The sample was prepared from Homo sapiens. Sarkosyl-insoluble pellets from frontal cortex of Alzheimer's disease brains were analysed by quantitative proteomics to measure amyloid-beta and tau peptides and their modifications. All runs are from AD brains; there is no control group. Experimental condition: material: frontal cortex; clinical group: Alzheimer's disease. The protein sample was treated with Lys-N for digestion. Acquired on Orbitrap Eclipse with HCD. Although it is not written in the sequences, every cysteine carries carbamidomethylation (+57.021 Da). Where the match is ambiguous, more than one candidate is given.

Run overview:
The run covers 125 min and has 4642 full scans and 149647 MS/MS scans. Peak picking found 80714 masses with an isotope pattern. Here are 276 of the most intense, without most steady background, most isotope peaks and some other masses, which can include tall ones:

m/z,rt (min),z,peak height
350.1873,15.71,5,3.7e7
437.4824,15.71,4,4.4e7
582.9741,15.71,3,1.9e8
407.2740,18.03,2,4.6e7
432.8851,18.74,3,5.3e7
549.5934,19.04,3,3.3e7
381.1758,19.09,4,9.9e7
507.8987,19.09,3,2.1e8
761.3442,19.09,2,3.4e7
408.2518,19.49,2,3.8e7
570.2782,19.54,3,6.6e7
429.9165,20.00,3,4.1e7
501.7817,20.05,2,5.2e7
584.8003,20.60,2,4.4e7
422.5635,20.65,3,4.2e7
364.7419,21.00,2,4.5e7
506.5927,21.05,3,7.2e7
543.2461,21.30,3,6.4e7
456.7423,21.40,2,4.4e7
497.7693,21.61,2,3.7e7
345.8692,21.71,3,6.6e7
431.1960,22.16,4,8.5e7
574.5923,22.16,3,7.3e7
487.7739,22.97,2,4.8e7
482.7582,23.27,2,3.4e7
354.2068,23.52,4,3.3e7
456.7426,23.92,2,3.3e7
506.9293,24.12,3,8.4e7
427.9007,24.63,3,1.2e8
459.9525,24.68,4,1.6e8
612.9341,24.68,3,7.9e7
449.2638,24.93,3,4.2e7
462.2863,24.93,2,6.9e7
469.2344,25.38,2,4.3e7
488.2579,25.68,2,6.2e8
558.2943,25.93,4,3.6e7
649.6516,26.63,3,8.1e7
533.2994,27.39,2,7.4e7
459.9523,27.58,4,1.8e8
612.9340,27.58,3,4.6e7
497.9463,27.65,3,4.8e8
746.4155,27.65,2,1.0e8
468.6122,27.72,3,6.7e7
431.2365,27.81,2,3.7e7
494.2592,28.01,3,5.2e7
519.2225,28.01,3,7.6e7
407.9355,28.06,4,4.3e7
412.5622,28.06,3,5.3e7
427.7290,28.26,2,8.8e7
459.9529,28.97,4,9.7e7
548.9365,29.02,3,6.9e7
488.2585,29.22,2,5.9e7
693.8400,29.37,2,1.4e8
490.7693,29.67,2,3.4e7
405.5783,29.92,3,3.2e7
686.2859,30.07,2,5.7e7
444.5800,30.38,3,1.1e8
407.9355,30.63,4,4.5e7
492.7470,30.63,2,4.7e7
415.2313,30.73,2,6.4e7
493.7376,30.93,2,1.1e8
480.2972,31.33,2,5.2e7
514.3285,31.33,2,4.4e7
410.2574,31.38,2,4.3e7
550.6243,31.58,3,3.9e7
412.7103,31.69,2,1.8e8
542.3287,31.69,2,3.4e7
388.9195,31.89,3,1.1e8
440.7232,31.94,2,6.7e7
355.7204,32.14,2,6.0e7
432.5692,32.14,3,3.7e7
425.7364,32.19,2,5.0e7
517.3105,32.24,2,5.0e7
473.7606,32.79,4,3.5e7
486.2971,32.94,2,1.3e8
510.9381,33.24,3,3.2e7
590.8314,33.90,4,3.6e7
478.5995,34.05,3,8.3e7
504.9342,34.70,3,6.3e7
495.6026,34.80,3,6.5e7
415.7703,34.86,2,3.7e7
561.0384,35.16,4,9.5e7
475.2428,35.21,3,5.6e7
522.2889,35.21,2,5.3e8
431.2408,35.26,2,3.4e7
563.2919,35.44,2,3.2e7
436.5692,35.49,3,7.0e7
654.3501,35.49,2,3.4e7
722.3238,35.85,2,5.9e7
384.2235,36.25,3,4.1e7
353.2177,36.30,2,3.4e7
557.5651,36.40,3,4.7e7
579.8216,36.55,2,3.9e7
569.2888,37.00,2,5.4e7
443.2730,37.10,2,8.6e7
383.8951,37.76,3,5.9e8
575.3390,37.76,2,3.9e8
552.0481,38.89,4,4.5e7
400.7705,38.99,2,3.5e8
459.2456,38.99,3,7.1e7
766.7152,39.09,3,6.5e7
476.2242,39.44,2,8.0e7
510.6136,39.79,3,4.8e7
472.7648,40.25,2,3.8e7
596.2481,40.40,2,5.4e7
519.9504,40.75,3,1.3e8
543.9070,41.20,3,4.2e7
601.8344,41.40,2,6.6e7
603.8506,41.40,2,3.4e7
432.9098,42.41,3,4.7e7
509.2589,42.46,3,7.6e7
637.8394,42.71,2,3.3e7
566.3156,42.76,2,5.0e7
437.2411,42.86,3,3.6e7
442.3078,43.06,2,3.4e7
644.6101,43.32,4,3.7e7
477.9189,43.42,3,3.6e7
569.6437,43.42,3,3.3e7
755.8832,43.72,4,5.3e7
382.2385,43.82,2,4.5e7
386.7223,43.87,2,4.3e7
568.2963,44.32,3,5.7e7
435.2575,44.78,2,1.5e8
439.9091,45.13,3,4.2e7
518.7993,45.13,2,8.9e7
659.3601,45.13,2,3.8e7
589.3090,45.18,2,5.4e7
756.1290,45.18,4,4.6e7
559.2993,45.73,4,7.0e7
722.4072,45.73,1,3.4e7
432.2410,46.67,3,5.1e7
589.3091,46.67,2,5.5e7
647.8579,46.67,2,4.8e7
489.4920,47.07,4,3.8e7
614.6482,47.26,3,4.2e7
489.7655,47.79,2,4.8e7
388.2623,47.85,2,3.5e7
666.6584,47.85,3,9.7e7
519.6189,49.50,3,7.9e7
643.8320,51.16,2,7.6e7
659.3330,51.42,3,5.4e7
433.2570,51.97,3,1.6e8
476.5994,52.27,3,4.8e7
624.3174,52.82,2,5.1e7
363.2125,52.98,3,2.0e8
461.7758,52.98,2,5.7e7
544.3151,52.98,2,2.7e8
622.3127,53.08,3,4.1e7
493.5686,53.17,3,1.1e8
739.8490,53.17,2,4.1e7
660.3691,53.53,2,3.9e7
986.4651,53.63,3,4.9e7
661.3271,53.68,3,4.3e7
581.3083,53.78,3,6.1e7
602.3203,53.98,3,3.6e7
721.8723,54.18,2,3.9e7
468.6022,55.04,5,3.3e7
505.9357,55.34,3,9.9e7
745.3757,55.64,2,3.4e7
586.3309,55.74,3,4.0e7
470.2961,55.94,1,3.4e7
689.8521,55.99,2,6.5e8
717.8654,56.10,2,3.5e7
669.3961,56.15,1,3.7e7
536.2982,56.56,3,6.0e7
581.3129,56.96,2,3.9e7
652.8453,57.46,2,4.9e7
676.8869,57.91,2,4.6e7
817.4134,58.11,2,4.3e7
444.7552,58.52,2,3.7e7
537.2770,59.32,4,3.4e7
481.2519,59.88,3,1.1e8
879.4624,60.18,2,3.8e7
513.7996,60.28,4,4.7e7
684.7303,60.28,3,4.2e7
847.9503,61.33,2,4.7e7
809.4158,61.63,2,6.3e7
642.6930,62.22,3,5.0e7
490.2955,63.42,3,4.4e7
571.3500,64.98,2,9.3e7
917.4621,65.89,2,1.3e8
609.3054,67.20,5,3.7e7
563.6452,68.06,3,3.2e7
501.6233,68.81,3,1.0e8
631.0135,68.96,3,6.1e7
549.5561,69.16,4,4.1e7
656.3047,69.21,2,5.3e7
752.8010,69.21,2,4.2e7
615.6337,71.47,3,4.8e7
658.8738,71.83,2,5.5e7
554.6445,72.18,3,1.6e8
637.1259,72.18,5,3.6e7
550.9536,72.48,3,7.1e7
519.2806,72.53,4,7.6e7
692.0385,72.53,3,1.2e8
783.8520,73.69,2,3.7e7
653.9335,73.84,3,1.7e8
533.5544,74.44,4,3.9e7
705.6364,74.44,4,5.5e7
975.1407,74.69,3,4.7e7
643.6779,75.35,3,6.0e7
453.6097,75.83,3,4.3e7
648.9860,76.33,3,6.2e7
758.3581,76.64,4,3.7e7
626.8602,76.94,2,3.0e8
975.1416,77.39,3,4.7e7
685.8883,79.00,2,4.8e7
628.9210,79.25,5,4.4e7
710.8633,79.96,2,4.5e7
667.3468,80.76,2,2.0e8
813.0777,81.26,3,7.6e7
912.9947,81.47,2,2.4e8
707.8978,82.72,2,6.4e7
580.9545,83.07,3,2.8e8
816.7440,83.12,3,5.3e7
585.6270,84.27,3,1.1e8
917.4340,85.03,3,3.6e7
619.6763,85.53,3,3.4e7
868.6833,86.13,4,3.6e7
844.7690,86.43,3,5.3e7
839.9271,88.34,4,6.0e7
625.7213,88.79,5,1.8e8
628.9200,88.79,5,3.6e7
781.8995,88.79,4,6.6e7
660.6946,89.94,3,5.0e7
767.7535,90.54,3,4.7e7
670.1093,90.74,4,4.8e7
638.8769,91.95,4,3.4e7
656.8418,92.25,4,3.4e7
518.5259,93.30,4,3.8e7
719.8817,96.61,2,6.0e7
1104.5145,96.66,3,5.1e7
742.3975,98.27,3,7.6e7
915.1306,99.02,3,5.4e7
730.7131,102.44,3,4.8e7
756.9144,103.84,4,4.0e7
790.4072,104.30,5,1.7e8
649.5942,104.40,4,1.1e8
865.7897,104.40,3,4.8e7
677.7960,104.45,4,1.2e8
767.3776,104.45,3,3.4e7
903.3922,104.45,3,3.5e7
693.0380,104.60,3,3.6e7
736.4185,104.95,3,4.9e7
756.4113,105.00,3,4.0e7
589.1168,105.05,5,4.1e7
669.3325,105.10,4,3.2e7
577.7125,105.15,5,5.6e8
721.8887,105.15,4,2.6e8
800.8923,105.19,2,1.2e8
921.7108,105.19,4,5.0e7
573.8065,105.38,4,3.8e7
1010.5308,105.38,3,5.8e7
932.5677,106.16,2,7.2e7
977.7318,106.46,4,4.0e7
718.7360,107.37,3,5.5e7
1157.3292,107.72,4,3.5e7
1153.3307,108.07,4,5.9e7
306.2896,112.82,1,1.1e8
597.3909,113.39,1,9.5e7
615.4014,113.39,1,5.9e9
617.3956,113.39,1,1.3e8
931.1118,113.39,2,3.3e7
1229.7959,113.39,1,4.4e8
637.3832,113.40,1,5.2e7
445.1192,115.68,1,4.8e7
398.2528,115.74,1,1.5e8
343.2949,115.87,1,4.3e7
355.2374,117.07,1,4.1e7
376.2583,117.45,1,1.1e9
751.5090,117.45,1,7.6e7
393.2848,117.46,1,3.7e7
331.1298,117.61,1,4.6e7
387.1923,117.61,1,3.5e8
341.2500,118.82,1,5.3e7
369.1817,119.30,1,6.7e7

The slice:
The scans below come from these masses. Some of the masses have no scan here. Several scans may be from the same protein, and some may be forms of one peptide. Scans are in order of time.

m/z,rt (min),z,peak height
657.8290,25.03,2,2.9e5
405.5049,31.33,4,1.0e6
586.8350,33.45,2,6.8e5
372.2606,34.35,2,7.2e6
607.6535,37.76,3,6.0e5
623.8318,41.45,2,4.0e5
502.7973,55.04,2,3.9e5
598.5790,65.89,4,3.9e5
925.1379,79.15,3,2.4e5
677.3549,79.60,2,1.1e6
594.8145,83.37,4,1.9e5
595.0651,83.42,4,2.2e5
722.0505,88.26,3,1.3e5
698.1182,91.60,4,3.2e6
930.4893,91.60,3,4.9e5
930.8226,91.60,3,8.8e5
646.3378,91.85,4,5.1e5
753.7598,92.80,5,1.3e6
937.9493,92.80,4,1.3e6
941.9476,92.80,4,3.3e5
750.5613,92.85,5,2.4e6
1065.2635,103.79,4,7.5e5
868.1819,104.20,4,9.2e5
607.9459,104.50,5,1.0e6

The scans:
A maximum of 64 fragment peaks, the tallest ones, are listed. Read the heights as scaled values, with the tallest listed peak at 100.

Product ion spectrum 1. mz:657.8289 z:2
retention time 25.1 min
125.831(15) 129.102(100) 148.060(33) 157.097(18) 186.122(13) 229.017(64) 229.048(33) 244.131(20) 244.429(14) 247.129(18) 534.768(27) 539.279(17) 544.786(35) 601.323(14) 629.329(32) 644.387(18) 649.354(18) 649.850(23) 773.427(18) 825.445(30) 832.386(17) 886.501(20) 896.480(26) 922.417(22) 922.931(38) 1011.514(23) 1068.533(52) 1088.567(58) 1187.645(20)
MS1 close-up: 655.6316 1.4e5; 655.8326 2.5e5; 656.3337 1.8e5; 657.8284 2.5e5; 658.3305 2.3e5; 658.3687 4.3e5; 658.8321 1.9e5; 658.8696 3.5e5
Interpreted peaks: nothing assigned
Matches: no reliable match

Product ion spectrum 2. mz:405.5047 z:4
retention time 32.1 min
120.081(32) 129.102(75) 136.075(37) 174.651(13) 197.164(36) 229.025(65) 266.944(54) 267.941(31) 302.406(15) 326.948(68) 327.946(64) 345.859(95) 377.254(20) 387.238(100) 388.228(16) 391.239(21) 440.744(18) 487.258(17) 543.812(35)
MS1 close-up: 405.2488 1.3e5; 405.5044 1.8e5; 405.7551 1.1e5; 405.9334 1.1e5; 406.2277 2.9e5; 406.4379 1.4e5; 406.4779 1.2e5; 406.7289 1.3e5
Interpreted peaks: nothing assigned
Matches: no peptide assigned

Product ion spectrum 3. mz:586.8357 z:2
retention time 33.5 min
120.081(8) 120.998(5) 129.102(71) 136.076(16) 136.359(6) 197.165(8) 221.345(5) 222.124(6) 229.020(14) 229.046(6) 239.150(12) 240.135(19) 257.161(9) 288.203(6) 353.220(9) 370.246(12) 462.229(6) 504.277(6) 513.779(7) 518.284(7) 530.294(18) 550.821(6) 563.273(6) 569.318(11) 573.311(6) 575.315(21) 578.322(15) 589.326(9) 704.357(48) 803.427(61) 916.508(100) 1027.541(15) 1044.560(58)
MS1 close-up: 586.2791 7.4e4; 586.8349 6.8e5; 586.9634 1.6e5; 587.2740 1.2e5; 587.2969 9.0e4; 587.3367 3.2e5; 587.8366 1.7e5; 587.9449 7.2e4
Interpreted peaks: 288.20 = y(2); 504.28 = y(4); 575.32 = y(5); 704.36 = y(6); 803.43 = y(7); 916.51 = y(8); 1044.56 = y(9); 257.16 = b(2); 370.25 = b(3); 1027.54 = y(9)-17; 513.78 = y(9)-18^2; 239.15 = b(2)-18; 240.14 = b(2)-17; 353.22 = b(3)-17; 578.32 = prec-17^2
Matches: {"KQLVEASERL": "99%"}
From: Serine/threonine-protein kinase MRCK beta (CDC42BPB, Q9Y5S2)

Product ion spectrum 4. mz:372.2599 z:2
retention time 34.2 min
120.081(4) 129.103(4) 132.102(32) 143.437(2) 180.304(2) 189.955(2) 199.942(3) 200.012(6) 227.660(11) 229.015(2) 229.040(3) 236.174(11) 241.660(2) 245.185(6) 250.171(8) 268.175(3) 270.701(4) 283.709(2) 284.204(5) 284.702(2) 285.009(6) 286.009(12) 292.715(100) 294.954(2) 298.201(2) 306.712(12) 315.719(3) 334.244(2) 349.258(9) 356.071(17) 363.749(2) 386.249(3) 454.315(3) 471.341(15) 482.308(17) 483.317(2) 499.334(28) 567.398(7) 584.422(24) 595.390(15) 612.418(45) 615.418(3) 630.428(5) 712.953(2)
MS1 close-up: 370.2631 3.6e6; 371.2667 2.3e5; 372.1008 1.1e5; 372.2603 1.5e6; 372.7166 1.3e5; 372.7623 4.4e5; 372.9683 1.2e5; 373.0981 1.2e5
Interpreted peaks: nothing assigned
Matches: unknown

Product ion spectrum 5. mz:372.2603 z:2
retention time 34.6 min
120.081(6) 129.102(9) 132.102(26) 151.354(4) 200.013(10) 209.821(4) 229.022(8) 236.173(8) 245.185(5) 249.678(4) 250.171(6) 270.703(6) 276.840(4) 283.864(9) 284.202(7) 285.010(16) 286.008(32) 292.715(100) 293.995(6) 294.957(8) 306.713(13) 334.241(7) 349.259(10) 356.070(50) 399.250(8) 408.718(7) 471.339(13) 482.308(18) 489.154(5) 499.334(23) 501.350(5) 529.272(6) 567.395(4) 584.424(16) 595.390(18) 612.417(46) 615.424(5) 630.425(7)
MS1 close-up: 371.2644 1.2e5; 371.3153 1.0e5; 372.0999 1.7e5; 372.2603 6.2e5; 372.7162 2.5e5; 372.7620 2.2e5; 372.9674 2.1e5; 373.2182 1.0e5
Interpreted peaks: nothing assigned
Matches: unidentified

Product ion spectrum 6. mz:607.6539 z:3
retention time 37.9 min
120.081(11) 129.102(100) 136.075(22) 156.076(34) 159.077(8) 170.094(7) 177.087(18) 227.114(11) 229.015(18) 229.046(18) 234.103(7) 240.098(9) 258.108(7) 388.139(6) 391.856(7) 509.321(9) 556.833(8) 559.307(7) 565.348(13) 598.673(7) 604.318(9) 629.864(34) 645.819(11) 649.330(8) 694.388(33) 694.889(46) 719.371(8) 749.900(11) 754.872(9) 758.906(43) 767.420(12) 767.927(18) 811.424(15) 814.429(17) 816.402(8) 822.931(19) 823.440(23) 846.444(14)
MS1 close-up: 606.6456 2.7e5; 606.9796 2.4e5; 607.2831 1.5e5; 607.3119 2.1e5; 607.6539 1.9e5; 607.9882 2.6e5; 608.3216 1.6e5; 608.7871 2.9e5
Interpreted peaks: 177.09 = y(2); 565.35 = b(10)^2; 629.86 = b(11)^2; 694.39 = b(12)^2; 758.91 = b(13)^2; 822.93 = b(14)^2; 159.08 = y(2)-18; 556.83 = b(10)-17^2; 749.90 = b(13)-18^2; 814.43 = b(14)-17^2; 120.08 = imm F; 694.89 = b(12)^2 isotope; 823.44 = b(14)^2 isotope
Matches: {"KVKSFRAALQEEEQAS": "90%"}
From: Kinesin-like protein KIF2A (KIF2A, O00139)

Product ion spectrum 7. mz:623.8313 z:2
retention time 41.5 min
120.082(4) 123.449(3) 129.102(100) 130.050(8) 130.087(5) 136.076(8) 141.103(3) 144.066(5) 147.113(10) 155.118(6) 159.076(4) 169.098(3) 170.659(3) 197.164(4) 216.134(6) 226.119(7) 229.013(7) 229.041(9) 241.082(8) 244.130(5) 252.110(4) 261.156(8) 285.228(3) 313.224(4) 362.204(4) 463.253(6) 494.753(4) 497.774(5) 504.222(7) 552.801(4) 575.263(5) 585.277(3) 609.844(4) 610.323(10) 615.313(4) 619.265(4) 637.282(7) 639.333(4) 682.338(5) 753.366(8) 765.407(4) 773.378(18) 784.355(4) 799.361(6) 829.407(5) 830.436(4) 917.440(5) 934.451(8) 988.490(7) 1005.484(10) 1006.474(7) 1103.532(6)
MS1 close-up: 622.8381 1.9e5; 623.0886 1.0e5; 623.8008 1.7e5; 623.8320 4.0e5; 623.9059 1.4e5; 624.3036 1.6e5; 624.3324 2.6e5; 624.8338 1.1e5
Interpreted peaks: 504.22 = y(4); 575.26 = y(5); 934.45 = y(8); 1005.48 = y(9); 313.22 = b(3); 497.77 = b(9)^2; 285.23 = a(3); 615.31 = prec-17^2; 120.08 = imm F; 136.08 = imm Y
Matches: {"KIAPYVAHNFS": "90%"}
From: Pyruvate carboxylase, mitochondrial (PC, P11498)

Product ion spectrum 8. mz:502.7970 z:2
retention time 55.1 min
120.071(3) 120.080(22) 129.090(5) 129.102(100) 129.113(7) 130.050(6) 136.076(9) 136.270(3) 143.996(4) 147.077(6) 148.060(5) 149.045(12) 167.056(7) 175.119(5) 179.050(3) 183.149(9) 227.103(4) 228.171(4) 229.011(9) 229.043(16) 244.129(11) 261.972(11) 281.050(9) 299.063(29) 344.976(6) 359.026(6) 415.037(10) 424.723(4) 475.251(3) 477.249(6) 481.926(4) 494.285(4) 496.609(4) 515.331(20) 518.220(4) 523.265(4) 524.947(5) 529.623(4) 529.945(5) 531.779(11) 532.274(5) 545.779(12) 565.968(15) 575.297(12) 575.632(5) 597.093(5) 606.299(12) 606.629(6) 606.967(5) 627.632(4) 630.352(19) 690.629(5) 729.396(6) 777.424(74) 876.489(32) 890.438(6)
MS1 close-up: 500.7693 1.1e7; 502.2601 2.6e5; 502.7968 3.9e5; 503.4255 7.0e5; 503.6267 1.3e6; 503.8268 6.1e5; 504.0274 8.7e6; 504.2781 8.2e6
Interpreted peaks: 175.12 = y(1); 515.33 = y(4); 630.35 = y(5); 777.42 = y(6); 876.49 = y(7); 228.17 = b(2); 494.29 = prec-17^2; 475.25 = internal VFDL; 120.08 = imm F; 129.11 = imm R
Matches: {"KVFDLLNR": "99%"}
From: Kinesin-like protein KIF2A (KIF2A, O00139)

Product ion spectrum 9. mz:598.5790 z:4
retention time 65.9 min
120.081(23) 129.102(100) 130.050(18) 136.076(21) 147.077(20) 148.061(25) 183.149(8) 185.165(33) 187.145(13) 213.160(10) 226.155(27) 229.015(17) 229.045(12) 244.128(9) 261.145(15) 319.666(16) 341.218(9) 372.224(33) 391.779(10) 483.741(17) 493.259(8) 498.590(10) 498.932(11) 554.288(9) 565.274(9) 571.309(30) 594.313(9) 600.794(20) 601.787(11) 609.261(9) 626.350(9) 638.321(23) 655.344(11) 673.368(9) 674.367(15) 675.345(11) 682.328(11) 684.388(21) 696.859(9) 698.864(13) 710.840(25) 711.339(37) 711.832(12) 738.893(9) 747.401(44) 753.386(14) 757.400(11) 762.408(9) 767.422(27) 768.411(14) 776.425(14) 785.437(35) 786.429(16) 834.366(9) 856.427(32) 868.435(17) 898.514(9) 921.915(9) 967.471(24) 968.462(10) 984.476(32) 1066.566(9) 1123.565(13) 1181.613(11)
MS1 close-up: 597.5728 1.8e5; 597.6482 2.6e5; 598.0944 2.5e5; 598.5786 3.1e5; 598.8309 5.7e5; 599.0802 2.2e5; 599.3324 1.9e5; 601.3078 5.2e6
Interpreted peaks: 147.08 = y(1); 372.22 = y(3); 638.32 = y(5); 319.67 = y(5)^2; 868.44 = y(7); 1066.57 = y(9); 1181.61 = y(10); 655.34 = y(11)^2; 698.86 = y(12)^2; 747.40 = y(13)^2; 498.59 = y(13)^3; 244.13 = b(2); 571.31 = b(5); 684.39 = b(6); 785.44 = b(7); 898.51 = b(8); 130.05 = y(1)-17; 738.89 = y(13)-17^2; 554.29 = b(5)-17; 767.42 = b(7)-18; 768.41 = b(7)-17; 594.31 = prec-17^4; 626.35 = internal PSKDVV
Matches: {"KDLDVITIPSKDVVMVHEPKQ": "99%"}
From: Kinesin-like protein KIF2A (KIF2A, O00139)

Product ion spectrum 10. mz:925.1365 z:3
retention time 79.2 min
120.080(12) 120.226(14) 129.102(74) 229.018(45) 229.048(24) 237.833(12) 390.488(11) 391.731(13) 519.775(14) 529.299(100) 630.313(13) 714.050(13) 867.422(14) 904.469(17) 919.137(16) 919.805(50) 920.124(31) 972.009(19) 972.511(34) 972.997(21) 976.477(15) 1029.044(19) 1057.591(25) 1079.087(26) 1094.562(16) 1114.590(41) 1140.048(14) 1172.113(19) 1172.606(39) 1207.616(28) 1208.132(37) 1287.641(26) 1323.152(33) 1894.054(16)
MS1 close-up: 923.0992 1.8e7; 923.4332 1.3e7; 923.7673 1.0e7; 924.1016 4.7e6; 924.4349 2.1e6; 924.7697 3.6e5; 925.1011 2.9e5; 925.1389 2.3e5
Interpreted peaks: 1057.59 = y(9); 529.30 = y(9)^2; 1172.61 = y(10); 972.01 = y(17)^2; 1079.09 = y(19)^2; 1114.59 = y(20)^2; 1172.11 = y(21)^2; 1207.62 = y(22)^2; 1287.64 = y(23)^2; 1323.15 = y(24)^2; 976.48 = b(19)-18^2; 919.14 = prec-18^3; 972.51 = y(17)^2 isotope
Matches: {"KACADATLSQITNNIDPVGRIQMRT": "90%"}
From: Guanine nucleotide-binding protein G(I)/G(S)/G(T) subunit beta-1 (GNB1, P62873)

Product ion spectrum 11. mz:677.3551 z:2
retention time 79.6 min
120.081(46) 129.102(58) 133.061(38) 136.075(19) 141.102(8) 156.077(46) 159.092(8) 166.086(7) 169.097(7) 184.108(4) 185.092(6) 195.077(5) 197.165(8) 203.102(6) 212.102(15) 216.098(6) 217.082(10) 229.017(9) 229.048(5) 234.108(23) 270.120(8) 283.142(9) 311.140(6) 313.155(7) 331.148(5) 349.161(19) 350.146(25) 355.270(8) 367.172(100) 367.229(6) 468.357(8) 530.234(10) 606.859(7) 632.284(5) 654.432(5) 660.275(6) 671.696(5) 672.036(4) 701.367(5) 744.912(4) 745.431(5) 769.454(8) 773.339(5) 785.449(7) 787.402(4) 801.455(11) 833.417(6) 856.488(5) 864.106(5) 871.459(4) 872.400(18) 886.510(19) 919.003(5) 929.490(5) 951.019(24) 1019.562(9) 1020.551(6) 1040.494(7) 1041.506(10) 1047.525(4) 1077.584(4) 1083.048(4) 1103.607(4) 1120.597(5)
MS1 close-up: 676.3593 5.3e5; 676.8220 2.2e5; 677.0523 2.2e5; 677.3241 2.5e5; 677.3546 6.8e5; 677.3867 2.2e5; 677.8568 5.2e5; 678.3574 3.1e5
Interpreted peaks: 133.06 = y(1); 234.11 = y(2); 355.27 = b(3); 468.36 = b(4); 654.43 = b(5); 769.45 = b(6); 856.49 = b(7); 1019.56 = b(8); 1120.60 = b(9); 216.10 = y(2)-18; 217.08 = y(2)-17; 136.08 = imm Y; 159.09 = imm W
Matches: {"KLIIWDSYTTN": "99%"}
From: Guanine nucleotide-binding protein G(I)/G(S)/G(T) subunit beta-1 (GNB1, P62873) (or a close relative)

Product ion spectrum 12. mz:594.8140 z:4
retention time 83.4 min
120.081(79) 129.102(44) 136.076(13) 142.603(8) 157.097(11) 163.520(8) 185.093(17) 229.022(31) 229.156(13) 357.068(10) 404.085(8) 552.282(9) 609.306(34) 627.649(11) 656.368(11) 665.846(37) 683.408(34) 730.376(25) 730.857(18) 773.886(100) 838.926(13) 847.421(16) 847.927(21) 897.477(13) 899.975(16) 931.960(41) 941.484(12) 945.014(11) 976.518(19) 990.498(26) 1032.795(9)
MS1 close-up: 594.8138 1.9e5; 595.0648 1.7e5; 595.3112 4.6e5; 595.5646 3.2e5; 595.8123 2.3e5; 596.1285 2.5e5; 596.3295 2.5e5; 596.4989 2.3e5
Interpreted peaks: 552.28 = y(9)^2; 609.31 = y(10)^2; 665.85 = y(11)^2; 730.38 = y(12)^2; 773.89 = y(13)^2; 847.42 = y(14)^2; 683.41 = b(6); 120.08 = imm F; 847.93 = y(14)^2 isotope
Matches: {"KLALQEFSELNERMAELRAQ": "90%"}
From: Serine/threonine-protein kinase MRCK beta (CDC42BPB, Q9Y5S2)

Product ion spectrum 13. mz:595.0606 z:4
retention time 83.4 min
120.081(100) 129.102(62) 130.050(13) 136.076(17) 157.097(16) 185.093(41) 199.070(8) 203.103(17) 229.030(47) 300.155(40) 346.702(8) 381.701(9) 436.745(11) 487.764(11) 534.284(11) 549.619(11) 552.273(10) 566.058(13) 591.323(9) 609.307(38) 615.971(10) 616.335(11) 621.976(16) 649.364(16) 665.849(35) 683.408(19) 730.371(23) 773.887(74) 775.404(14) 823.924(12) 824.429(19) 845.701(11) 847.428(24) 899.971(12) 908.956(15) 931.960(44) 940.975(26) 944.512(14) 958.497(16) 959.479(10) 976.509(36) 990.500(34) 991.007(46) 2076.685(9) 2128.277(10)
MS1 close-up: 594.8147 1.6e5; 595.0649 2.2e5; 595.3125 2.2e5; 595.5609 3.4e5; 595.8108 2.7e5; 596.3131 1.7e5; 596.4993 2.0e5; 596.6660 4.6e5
Interpreted peaks: 487.76 = y(8)^2; 609.31 = y(10)^2; 665.85 = y(11)^2; 730.37 = y(12)^2; 773.89 = y(13)^2; 847.43 = y(14)^2; 683.41 = b(6); 130.05 = y(1)-17; 120.08 = imm F
Matches: {"KLALQEFSELNERMAELRAQ picked at isotope +1": "85%"}
From: Serine/threonine-protein kinase MRCK beta (CDC42BPB, Q9Y5S2)

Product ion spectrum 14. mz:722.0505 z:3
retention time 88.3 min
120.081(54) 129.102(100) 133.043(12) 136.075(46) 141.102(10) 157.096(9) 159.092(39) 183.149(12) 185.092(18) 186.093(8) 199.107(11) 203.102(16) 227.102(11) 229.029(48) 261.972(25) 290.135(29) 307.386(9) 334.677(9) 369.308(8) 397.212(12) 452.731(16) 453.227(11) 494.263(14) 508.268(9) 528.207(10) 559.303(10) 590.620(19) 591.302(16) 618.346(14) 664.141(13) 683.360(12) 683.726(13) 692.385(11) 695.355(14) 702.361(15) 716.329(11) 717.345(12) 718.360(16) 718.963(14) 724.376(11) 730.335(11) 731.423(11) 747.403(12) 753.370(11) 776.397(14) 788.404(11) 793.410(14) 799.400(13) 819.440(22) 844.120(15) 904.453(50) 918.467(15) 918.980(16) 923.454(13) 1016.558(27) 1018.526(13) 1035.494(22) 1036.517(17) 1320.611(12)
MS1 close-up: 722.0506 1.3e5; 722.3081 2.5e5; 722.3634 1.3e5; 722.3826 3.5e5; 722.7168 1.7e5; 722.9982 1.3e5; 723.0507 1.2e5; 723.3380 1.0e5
Interpreted peaks: 290.14 = y(3); 618.35 = y(6); 731.42 = y(7); 1016.56 = y(10); 1018.53 = y(19)^2; 776.40 = b(7); 904.45 = b(8); 452.73 = b(8)^2; 1035.49 = b(9); 1320.61 = b(12); 717.35 = b(13)^2; 136.08 = imm Y
Matches: {"KAYVEANQMLGDLIKVTPSS": "90%"}
From: Pyruvate carboxylase, mitochondrial (PC, P11498)

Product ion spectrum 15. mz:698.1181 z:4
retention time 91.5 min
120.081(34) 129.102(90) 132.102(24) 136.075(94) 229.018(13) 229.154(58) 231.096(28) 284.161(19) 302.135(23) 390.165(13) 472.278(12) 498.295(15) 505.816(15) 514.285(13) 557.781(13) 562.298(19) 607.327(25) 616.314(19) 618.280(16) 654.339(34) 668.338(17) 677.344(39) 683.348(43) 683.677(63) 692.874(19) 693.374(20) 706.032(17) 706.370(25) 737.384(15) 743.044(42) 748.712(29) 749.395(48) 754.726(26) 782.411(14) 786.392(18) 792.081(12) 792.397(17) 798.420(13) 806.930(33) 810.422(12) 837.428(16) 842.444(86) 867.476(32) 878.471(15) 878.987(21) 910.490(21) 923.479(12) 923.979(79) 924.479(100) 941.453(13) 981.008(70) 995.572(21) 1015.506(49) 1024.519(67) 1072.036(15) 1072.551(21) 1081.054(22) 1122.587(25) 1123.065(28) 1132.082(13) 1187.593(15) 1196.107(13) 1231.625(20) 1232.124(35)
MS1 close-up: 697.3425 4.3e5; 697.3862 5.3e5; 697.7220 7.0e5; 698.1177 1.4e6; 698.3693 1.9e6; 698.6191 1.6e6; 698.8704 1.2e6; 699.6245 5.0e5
Interpreted peaks: 229.15 = y(2); 867.48 = b(7); 995.57 = b(8); 498.30 = b(8)^2; 692.87 = b(11)^2; 806.93 = b(13)^2; 842.44 = b(14)^2; 923.98 = b(15)^2; 981.01 = b(16)^2; 654.34 = b(16)^3; 1024.52 = b(17)^2; 683.35 = b(17)^3; 1081.05 = b(18)^2; 754.73 = b(19)^3; 1196.11 = b(20)^2; 1231.63 = b(21)^2; 798.42 = b(13)-17^2; 1015.51 = b(17)-18^2; 1072.55 = b(18)-17^2; 1122.59 = b(19)-18^2; 1123.07 = b(19)-17^2; 1187.59 = b(20)-17^2; 302.14 = internal TEA; 390.17 = internal PEY; 618.28 = internal PEYLD; 120.08 = imm F; 136.08 = imm Y; 683.68 = b(17)^3 isotope; 693.37 = b(11)^2 isotope; 924.48 = b(15)^2 isotope; 1232.12 = b(21)^2 isotope
Matches: {"KIQFHNVKPEYLDAYNSLTEAVLP": "99%"}
From: Protein NipSnap homolog 1 (NIPSNAP1, Q9BPW8)

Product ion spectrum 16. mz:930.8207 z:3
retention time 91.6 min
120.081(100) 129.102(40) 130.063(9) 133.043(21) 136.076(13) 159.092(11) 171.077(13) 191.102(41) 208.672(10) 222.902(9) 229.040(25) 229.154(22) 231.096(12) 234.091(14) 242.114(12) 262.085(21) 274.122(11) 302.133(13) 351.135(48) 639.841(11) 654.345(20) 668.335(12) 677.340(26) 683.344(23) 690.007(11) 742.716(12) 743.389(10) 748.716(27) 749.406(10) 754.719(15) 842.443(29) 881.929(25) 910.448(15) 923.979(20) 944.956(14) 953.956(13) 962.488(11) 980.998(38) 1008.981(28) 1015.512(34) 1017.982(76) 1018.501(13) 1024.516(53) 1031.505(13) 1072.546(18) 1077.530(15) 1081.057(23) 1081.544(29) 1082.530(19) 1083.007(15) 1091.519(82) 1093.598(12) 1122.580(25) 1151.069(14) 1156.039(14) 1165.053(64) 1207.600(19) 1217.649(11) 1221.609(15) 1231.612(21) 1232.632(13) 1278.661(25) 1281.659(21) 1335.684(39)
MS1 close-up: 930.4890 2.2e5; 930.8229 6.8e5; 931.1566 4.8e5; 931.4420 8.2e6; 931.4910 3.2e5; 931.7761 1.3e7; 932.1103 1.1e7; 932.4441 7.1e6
Interpreted peaks: 229.15 = y(2); 749.41 = b(12)^2; 842.44 = b(14)^2; 923.98 = b(15)^2; 981.00 = b(16)^2; 1024.52 = b(17)^2; 1081.06 = b(18)^2; 1231.61 = b(21)^2; 1015.51 = b(17)-18^2; 1072.55 = b(18)-17^2; 1122.58 = b(19)-18^2; 302.13 = internal TEA; 120.08 = imm F; 136.08 = imm Y
Matches: {"KIQFHNVKPEYLDAYNSLTEAVLP picked at isotope +1": "90%"}
From: Protein NipSnap homolog 1 (NIPSNAP1, Q9BPW8)

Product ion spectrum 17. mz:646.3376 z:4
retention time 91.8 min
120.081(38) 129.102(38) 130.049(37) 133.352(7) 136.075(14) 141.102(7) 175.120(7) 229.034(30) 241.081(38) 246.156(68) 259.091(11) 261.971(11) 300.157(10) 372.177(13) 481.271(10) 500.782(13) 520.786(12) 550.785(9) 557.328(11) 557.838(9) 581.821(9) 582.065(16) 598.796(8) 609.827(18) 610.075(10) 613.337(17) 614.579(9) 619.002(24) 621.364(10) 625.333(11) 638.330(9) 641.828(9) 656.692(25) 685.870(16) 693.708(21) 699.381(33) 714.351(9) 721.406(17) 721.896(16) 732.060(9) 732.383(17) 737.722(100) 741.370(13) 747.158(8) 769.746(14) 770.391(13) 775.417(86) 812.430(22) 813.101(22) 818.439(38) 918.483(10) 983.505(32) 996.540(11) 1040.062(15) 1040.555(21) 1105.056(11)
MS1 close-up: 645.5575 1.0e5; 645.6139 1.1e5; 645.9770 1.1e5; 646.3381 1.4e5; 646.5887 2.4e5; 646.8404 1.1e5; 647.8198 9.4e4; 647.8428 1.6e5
Interpreted peaks: 175.12 = y(1); 246.16 = y(2); 500.78 = y(8)^2; 557.33 = y(9)^2; 621.36 = y(10)^2; 685.87 = y(11)^2; 721.41 = y(12)^2; 481.27 = y(12)^3; 619.00 = y(15)^3; 656.69 = y(16)^3; 699.38 = y(17)^3; 737.72 = y(18)^3; 775.42 = y(19)^3; 818.44 = y(20)^3; 130.05 = b(1); 259.09 = b(2); 372.18 = b(3); 613.34 = y(5)-17; 1040.06 = y(17)-17^2; 241.08 = b(2)-18; 641.83 = prec-18^4; 1040.56 = y(17)-17^2 isotope
Matches: {"(+42.01)-SELDQLRQEAEQLKNQIRDAR": "99%"}
From: Guanine nucleotide-binding protein G(I)/G(S)/G(T) subunit beta-1 (GNB1, P62873)

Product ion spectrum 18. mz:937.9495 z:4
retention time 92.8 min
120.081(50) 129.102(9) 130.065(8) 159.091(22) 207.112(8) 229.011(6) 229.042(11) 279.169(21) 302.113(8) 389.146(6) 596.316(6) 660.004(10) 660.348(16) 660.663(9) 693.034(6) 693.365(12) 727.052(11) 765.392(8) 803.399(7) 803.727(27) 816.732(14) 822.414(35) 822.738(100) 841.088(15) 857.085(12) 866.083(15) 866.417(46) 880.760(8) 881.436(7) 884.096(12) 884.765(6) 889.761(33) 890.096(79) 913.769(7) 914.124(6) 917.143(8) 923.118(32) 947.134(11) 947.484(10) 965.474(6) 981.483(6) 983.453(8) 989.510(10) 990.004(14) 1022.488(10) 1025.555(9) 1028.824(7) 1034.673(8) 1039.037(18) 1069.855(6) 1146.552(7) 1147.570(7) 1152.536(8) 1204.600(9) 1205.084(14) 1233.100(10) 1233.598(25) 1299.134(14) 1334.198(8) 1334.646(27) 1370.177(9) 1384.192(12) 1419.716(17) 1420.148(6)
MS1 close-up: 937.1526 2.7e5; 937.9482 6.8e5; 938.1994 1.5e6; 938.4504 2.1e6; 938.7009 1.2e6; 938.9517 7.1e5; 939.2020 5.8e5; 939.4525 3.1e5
Interpreted peaks: 279.17 = y(2); 983.45 = y(9); 596.32 = b(12)^2; 989.51 = b(19)^2; 660.00 = b(19)^3; 1039.04 = b(20)^2; 693.03 = b(20)^3; 1204.60 = b(23)^2; 803.40 = b(23)^3; 1233.10 = b(24)^2; 822.41 = b(24)^3; 866.08 = b(25)^3; 889.76 = b(26)^3; 389.15 = internal SWD; 120.08 = imm F; 159.09 = imm W; 693.37 = b(20)^3 isotope; 890.10 = b(26)^3 isotope; 990.00 = b(19)^2 isotope; 1233.60 = b(24)^2 isotope
Matches: {"KADRAGVLAGHDNRVSCLGVTDDGMAVATGSWDSFL": "90%"}
From: Guanine nucleotide-binding protein G(I)/G(S)/G(T) subunit beta-1 (GNB1, P62873)

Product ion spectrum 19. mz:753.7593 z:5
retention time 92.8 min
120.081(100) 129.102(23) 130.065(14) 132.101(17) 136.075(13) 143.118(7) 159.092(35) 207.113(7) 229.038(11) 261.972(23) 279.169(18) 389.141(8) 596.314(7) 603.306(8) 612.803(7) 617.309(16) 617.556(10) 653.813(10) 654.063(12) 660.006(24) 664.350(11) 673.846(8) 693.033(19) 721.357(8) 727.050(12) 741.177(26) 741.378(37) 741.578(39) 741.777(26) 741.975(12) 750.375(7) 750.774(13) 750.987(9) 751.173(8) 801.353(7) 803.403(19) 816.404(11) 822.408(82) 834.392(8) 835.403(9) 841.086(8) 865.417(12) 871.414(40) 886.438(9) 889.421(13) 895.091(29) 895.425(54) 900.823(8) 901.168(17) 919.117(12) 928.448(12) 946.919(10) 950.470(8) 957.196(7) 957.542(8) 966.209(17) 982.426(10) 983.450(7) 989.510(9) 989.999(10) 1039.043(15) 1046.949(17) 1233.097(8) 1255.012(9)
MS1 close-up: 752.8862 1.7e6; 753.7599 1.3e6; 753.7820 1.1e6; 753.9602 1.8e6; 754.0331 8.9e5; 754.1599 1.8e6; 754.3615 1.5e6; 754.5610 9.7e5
Against scan 18, the neutral mass is about 15.99 Da heavier. The peaks in common include scan 18's b(19)^3, b(20)^2, b(20)^3, b(23)^3, b(24)^2, b(24)^3, y(2) and y(9). Moved by the same mass, divided by the ion's charge: scan 18's b(25)^3 to 871.41, b(26)^3 to 895.09.
Interpreted peaks: 132.10 = y(1); 279.17 = y(2); 983.45 = y(9); 596.31 = b(12)^2; 603.31 = b(17)^3; 989.51 = b(19)^2; 660.01 = b(19)^3; 1039.04 = b(20)^2; 693.03 = b(20)^3; 803.40 = b(23)^3; 1233.10 = b(24)^2; 822.41 = b(24)^3; 871.41 = b(25)^3; 895.09 = b(26)^3; 120.08 = imm F; 159.09 = imm W; 895.43 = b(26)^3 isotope
Matches: {"KADRAGVLAGHDNRVSCLGVTDDGM(+15.99)AVATGSWDSFL": "90%"}
From: Guanine nucleotide-binding protein G(I)/G(S)/G(T) subunit beta-1 (GNB1, P62873)

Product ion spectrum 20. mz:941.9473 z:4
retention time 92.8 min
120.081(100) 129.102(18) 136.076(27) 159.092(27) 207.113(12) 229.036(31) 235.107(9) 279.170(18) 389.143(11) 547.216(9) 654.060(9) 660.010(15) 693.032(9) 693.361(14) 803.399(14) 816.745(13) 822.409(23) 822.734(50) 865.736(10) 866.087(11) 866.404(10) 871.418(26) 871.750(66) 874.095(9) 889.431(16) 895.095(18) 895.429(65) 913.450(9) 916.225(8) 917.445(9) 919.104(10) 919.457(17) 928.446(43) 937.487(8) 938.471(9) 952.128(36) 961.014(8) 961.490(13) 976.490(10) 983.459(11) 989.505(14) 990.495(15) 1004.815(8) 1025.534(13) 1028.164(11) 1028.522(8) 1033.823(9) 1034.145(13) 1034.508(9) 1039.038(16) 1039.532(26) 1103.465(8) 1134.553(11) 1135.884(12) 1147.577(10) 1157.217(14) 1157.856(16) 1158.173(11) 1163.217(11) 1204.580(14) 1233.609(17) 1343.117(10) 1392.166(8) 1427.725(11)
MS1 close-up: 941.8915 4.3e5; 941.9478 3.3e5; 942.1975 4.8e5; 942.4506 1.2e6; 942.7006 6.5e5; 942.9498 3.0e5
Same neutral mass as scan 19, at another charge and at about the same time. The peaks in common include that scan's b(20)^2, b(20)^3, b(23)^3, b(24)^3, b(25)^3, b(26)^3, y(2) and y(9).
Interpreted peaks: 279.17 = y(2); 983.46 = y(9); 961.01 = b(18)^2; 989.51 = b(19)^2; 660.01 = b(19)^3; 1039.04 = b(20)^2; 693.03 = b(20)^3; 1204.58 = b(23)^2; 803.40 = b(23)^3; 822.41 = b(24)^3; 871.42 = b(25)^3; 895.10 = b(26)^3; 120.08 = imm F; 159.09 = imm W; 693.36 = b(20)^3 isotope; 871.75 = b(25)^3 isotope; 1039.53 = b(20)^2 isotope
Matches: {"KADRAGVLAGHDNRVSCLGVTDDGM(+15.99)AVATGSWDSFL": "90%"}
From: Guanine nucleotide-binding protein G(I)/G(S)/G(T) subunit beta-1 (GNB1, P62873)

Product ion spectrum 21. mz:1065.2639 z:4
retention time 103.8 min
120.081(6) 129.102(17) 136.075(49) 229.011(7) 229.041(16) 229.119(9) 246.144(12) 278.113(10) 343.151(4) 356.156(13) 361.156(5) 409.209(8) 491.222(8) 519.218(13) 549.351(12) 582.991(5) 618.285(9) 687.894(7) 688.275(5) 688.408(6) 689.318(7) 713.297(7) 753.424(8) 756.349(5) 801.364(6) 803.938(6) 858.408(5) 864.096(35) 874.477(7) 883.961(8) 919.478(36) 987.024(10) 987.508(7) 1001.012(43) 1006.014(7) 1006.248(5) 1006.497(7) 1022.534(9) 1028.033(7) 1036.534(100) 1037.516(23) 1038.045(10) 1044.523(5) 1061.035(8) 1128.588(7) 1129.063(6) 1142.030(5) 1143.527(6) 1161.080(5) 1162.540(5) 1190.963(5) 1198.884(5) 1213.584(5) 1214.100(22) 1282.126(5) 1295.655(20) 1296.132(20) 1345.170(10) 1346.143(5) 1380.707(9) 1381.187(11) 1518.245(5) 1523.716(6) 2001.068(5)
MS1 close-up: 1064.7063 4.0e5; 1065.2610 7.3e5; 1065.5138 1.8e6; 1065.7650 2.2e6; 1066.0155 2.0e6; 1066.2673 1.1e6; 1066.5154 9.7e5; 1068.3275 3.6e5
Interpreted peaks: 246.14 = y(2); 409.21 = y(3); 549.35 = b(5); 687.89 = b(12)^2; 753.42 = b(13)^2; 803.94 = b(14)^2; 883.96 = b(15)^2; 919.48 = b(16)^2; 1001.01 = b(17)^2; 1036.53 = b(18)^2; 1128.59 = b(20)^2; 1214.10 = b(22)^2; 1295.66 = b(23)^2; 864.10 = b(23)^3; 1345.17 = b(24)^2; 1380.71 = b(25)^2; 229.12 = y(2)-17; 1028.03 = b(18)-17^2; 278.11 = internal NY; 356.16 = internal PSGN; 361.16 = internal ICS; 519.22 = internal PSGNY; 618.29 = internal PSGNYV; 136.08 = imm Y
Matches: {"KVHAIPLRSSWVMTCAYAPSGNYVACGGLDNICSIYNL": "90%"}
From: Guanine nucleotide-binding protein G(I)/G(S)/G(T) subunit beta-1 (GNB1, P62873)

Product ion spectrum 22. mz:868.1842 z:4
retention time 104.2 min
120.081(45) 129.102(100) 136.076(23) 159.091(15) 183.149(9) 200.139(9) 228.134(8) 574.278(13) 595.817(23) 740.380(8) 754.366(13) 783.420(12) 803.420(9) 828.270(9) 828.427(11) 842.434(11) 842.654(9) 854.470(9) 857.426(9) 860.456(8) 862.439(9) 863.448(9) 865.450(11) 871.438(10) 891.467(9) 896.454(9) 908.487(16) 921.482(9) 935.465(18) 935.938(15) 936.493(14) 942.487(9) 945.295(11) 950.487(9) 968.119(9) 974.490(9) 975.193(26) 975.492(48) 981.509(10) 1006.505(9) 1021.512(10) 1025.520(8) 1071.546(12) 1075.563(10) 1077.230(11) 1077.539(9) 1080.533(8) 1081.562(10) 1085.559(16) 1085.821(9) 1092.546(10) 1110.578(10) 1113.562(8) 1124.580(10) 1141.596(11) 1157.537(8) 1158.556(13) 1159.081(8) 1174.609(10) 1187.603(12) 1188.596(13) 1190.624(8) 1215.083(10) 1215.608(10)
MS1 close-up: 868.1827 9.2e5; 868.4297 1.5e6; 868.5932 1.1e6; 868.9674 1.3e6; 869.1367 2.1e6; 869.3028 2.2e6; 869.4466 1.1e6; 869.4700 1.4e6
Interpreted peaks: 1187.60 = y(9); 981.51 = y(16)^2; 574.28 = b(9)^2; 754.37 = b(13)^2; 935.47 = b(16)^2; 1188.60 = y(21)-17^2; 863.45 = prec-18^4; 120.08 = imm F; 136.08 = imm Y; 159.09 = imm W
Matches: {"KYRQENQEAVGGFFSQIGELYVVHHLWAY picked at isotope +1": "60%"}
From: Protein NipSnap homolog 1 (NIPSNAP1, Q9BPW8), if the peptide is right

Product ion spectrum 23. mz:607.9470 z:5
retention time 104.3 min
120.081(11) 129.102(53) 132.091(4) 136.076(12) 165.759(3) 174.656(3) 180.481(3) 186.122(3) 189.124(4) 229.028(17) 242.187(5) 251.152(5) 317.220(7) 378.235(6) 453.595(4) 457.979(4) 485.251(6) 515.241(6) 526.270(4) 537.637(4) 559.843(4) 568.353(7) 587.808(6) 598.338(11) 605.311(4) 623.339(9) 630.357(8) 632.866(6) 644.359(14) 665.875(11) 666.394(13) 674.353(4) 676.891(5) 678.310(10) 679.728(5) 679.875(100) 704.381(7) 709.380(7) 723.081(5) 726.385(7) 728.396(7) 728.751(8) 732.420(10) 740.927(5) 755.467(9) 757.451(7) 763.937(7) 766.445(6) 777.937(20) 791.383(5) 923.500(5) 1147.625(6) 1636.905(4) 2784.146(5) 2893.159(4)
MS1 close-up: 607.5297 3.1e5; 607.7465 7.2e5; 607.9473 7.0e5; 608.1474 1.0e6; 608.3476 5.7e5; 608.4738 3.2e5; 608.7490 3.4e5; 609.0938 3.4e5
Interpreted peaks: 189.12 = y(2); 317.22 = y(3); 755.47 = y(7); 378.24 = y(7)^2; 559.84 = y(10)^2; 676.89 = y(12)^2; 740.93 = y(13)^2; 515.24 = b(5); 678.31 = b(6); 791.38 = b(7); 587.81 = b(11)^2; 644.36 = b(12)^2; 679.88 = b(13)^2; 453.60 = b(13)^3; 728.40 = b(14)^2; 777.94 = b(15)^2; 632.87 = y(11)-17^2; 732.42 = y(13)-17^2; 242.19 = internal IK; 251.15 = internal LH; 485.25 = internal AYLH; 136.08 = imm Y
Matches: {"KADEAYLIGRGLAPVQAYLHIPDIIKVA picked at isotope +1": "90%"}
From: Pyruvate carboxylase, mitochondrial (PC, P11498)

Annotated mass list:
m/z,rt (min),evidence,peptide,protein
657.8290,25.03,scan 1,unassigned,-
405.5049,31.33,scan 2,unassigned,-
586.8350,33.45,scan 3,KQLVEASERL,CDC42BPB
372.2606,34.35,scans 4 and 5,unassigned,-
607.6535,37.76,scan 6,KVKSFRAALQEEEQAS,KIF2A
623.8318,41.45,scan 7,KIAPYVAHNFS,PC
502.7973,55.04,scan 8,KVFDLLNR,KIF2A
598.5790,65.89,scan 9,KDLDVITIPSKDVVMVHEPKQ,KIF2A
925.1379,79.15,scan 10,KACADATLSQITNNIDPVGRIQMRT,GNB1
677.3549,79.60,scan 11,KLIIWDSYTTN,GNB1 (or a close relative)
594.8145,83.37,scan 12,KLALQEFSELNERMAELRAQ,CDC42BPB
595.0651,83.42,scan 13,KLALQEFSELNERMAELRAQ picked at isotope +1,CDC42BPB
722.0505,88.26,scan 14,KAYVEANQMLGDLIKVTPSS,PC
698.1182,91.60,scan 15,KIQFHNVKPEYLDAYNSLTEAVLP,NIPSNAP1
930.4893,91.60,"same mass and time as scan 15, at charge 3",KIQFHNVKPEYLDAYNSLTEAVLP,NIPSNAP1
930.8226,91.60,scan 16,KIQFHNVKPEYLDAYNSLTEAVLP picked at isotope +1,NIPSNAP1
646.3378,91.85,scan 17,(+42.01)-SELDQLRQEAEQLKNQIRDAR,GNB1
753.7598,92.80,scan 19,KADRAGVLAGHDNRVSCLGVTDDGM(+15.99)AVATGSWDSFL,GNB1
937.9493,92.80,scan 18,KADRAGVLAGHDNRVSCLGVTDDGMAVATGSWDSFL,GNB1
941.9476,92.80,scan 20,KADRAGVLAGHDNRVSCLGVTDDGM(+15.99)AVATGSWDSFL,GNB1
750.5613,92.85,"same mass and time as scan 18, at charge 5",KADRAGVLAGHDNRVSCLGVTDDGMAVATGSWDSFL,GNB1
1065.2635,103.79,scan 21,KVHAIPLRSSWVMTCAYAPSGNYVACGGLDNICSIYNL,GNB1
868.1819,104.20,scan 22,KYRQENQEAVGGFFSQIGELYVVHHLWAY picked at isotope +1 (uncertain),"NIPSNAP1, if the peptide is right"
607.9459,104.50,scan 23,KADEAYLIGRGLAPVQAYLHIPDIIKVA picked at isotope +1,PC

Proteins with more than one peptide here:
- Scans 3, 12 and 13: 2 peptides of Serine/threonine-protein kinase MRCK beta (CDC42BPB, Q9Y5S2). These scans cover residues 547-556 and 571-590 of its 1711 residues.
- Scans 6, 8 and 9: 3 peptides of Kinesin-like protein KIF2A (KIF2A, O00139). These scans cover residues 241-261, 373-380 and 680-695 of its 706 residues.
- Scans 7, 14 and 23: 3 peptides of Pyruvate carboxylase, mitochondrial (PC, P11498). These scans cover residues 79-106, 589-599 and 892-911 of its 1178 residues.
- Scans 10, 11, 17, 18, 19, 20 and 21: 5 peptides of Guanine nucleotide-binding protein G(I)/G(S)/G(T) subunit beta-1 (GNB1, P62873). These scans cover residues 2-47, 78-126 and 301-336 of its 340 residues. 1 of the peptides could also come from a close relative.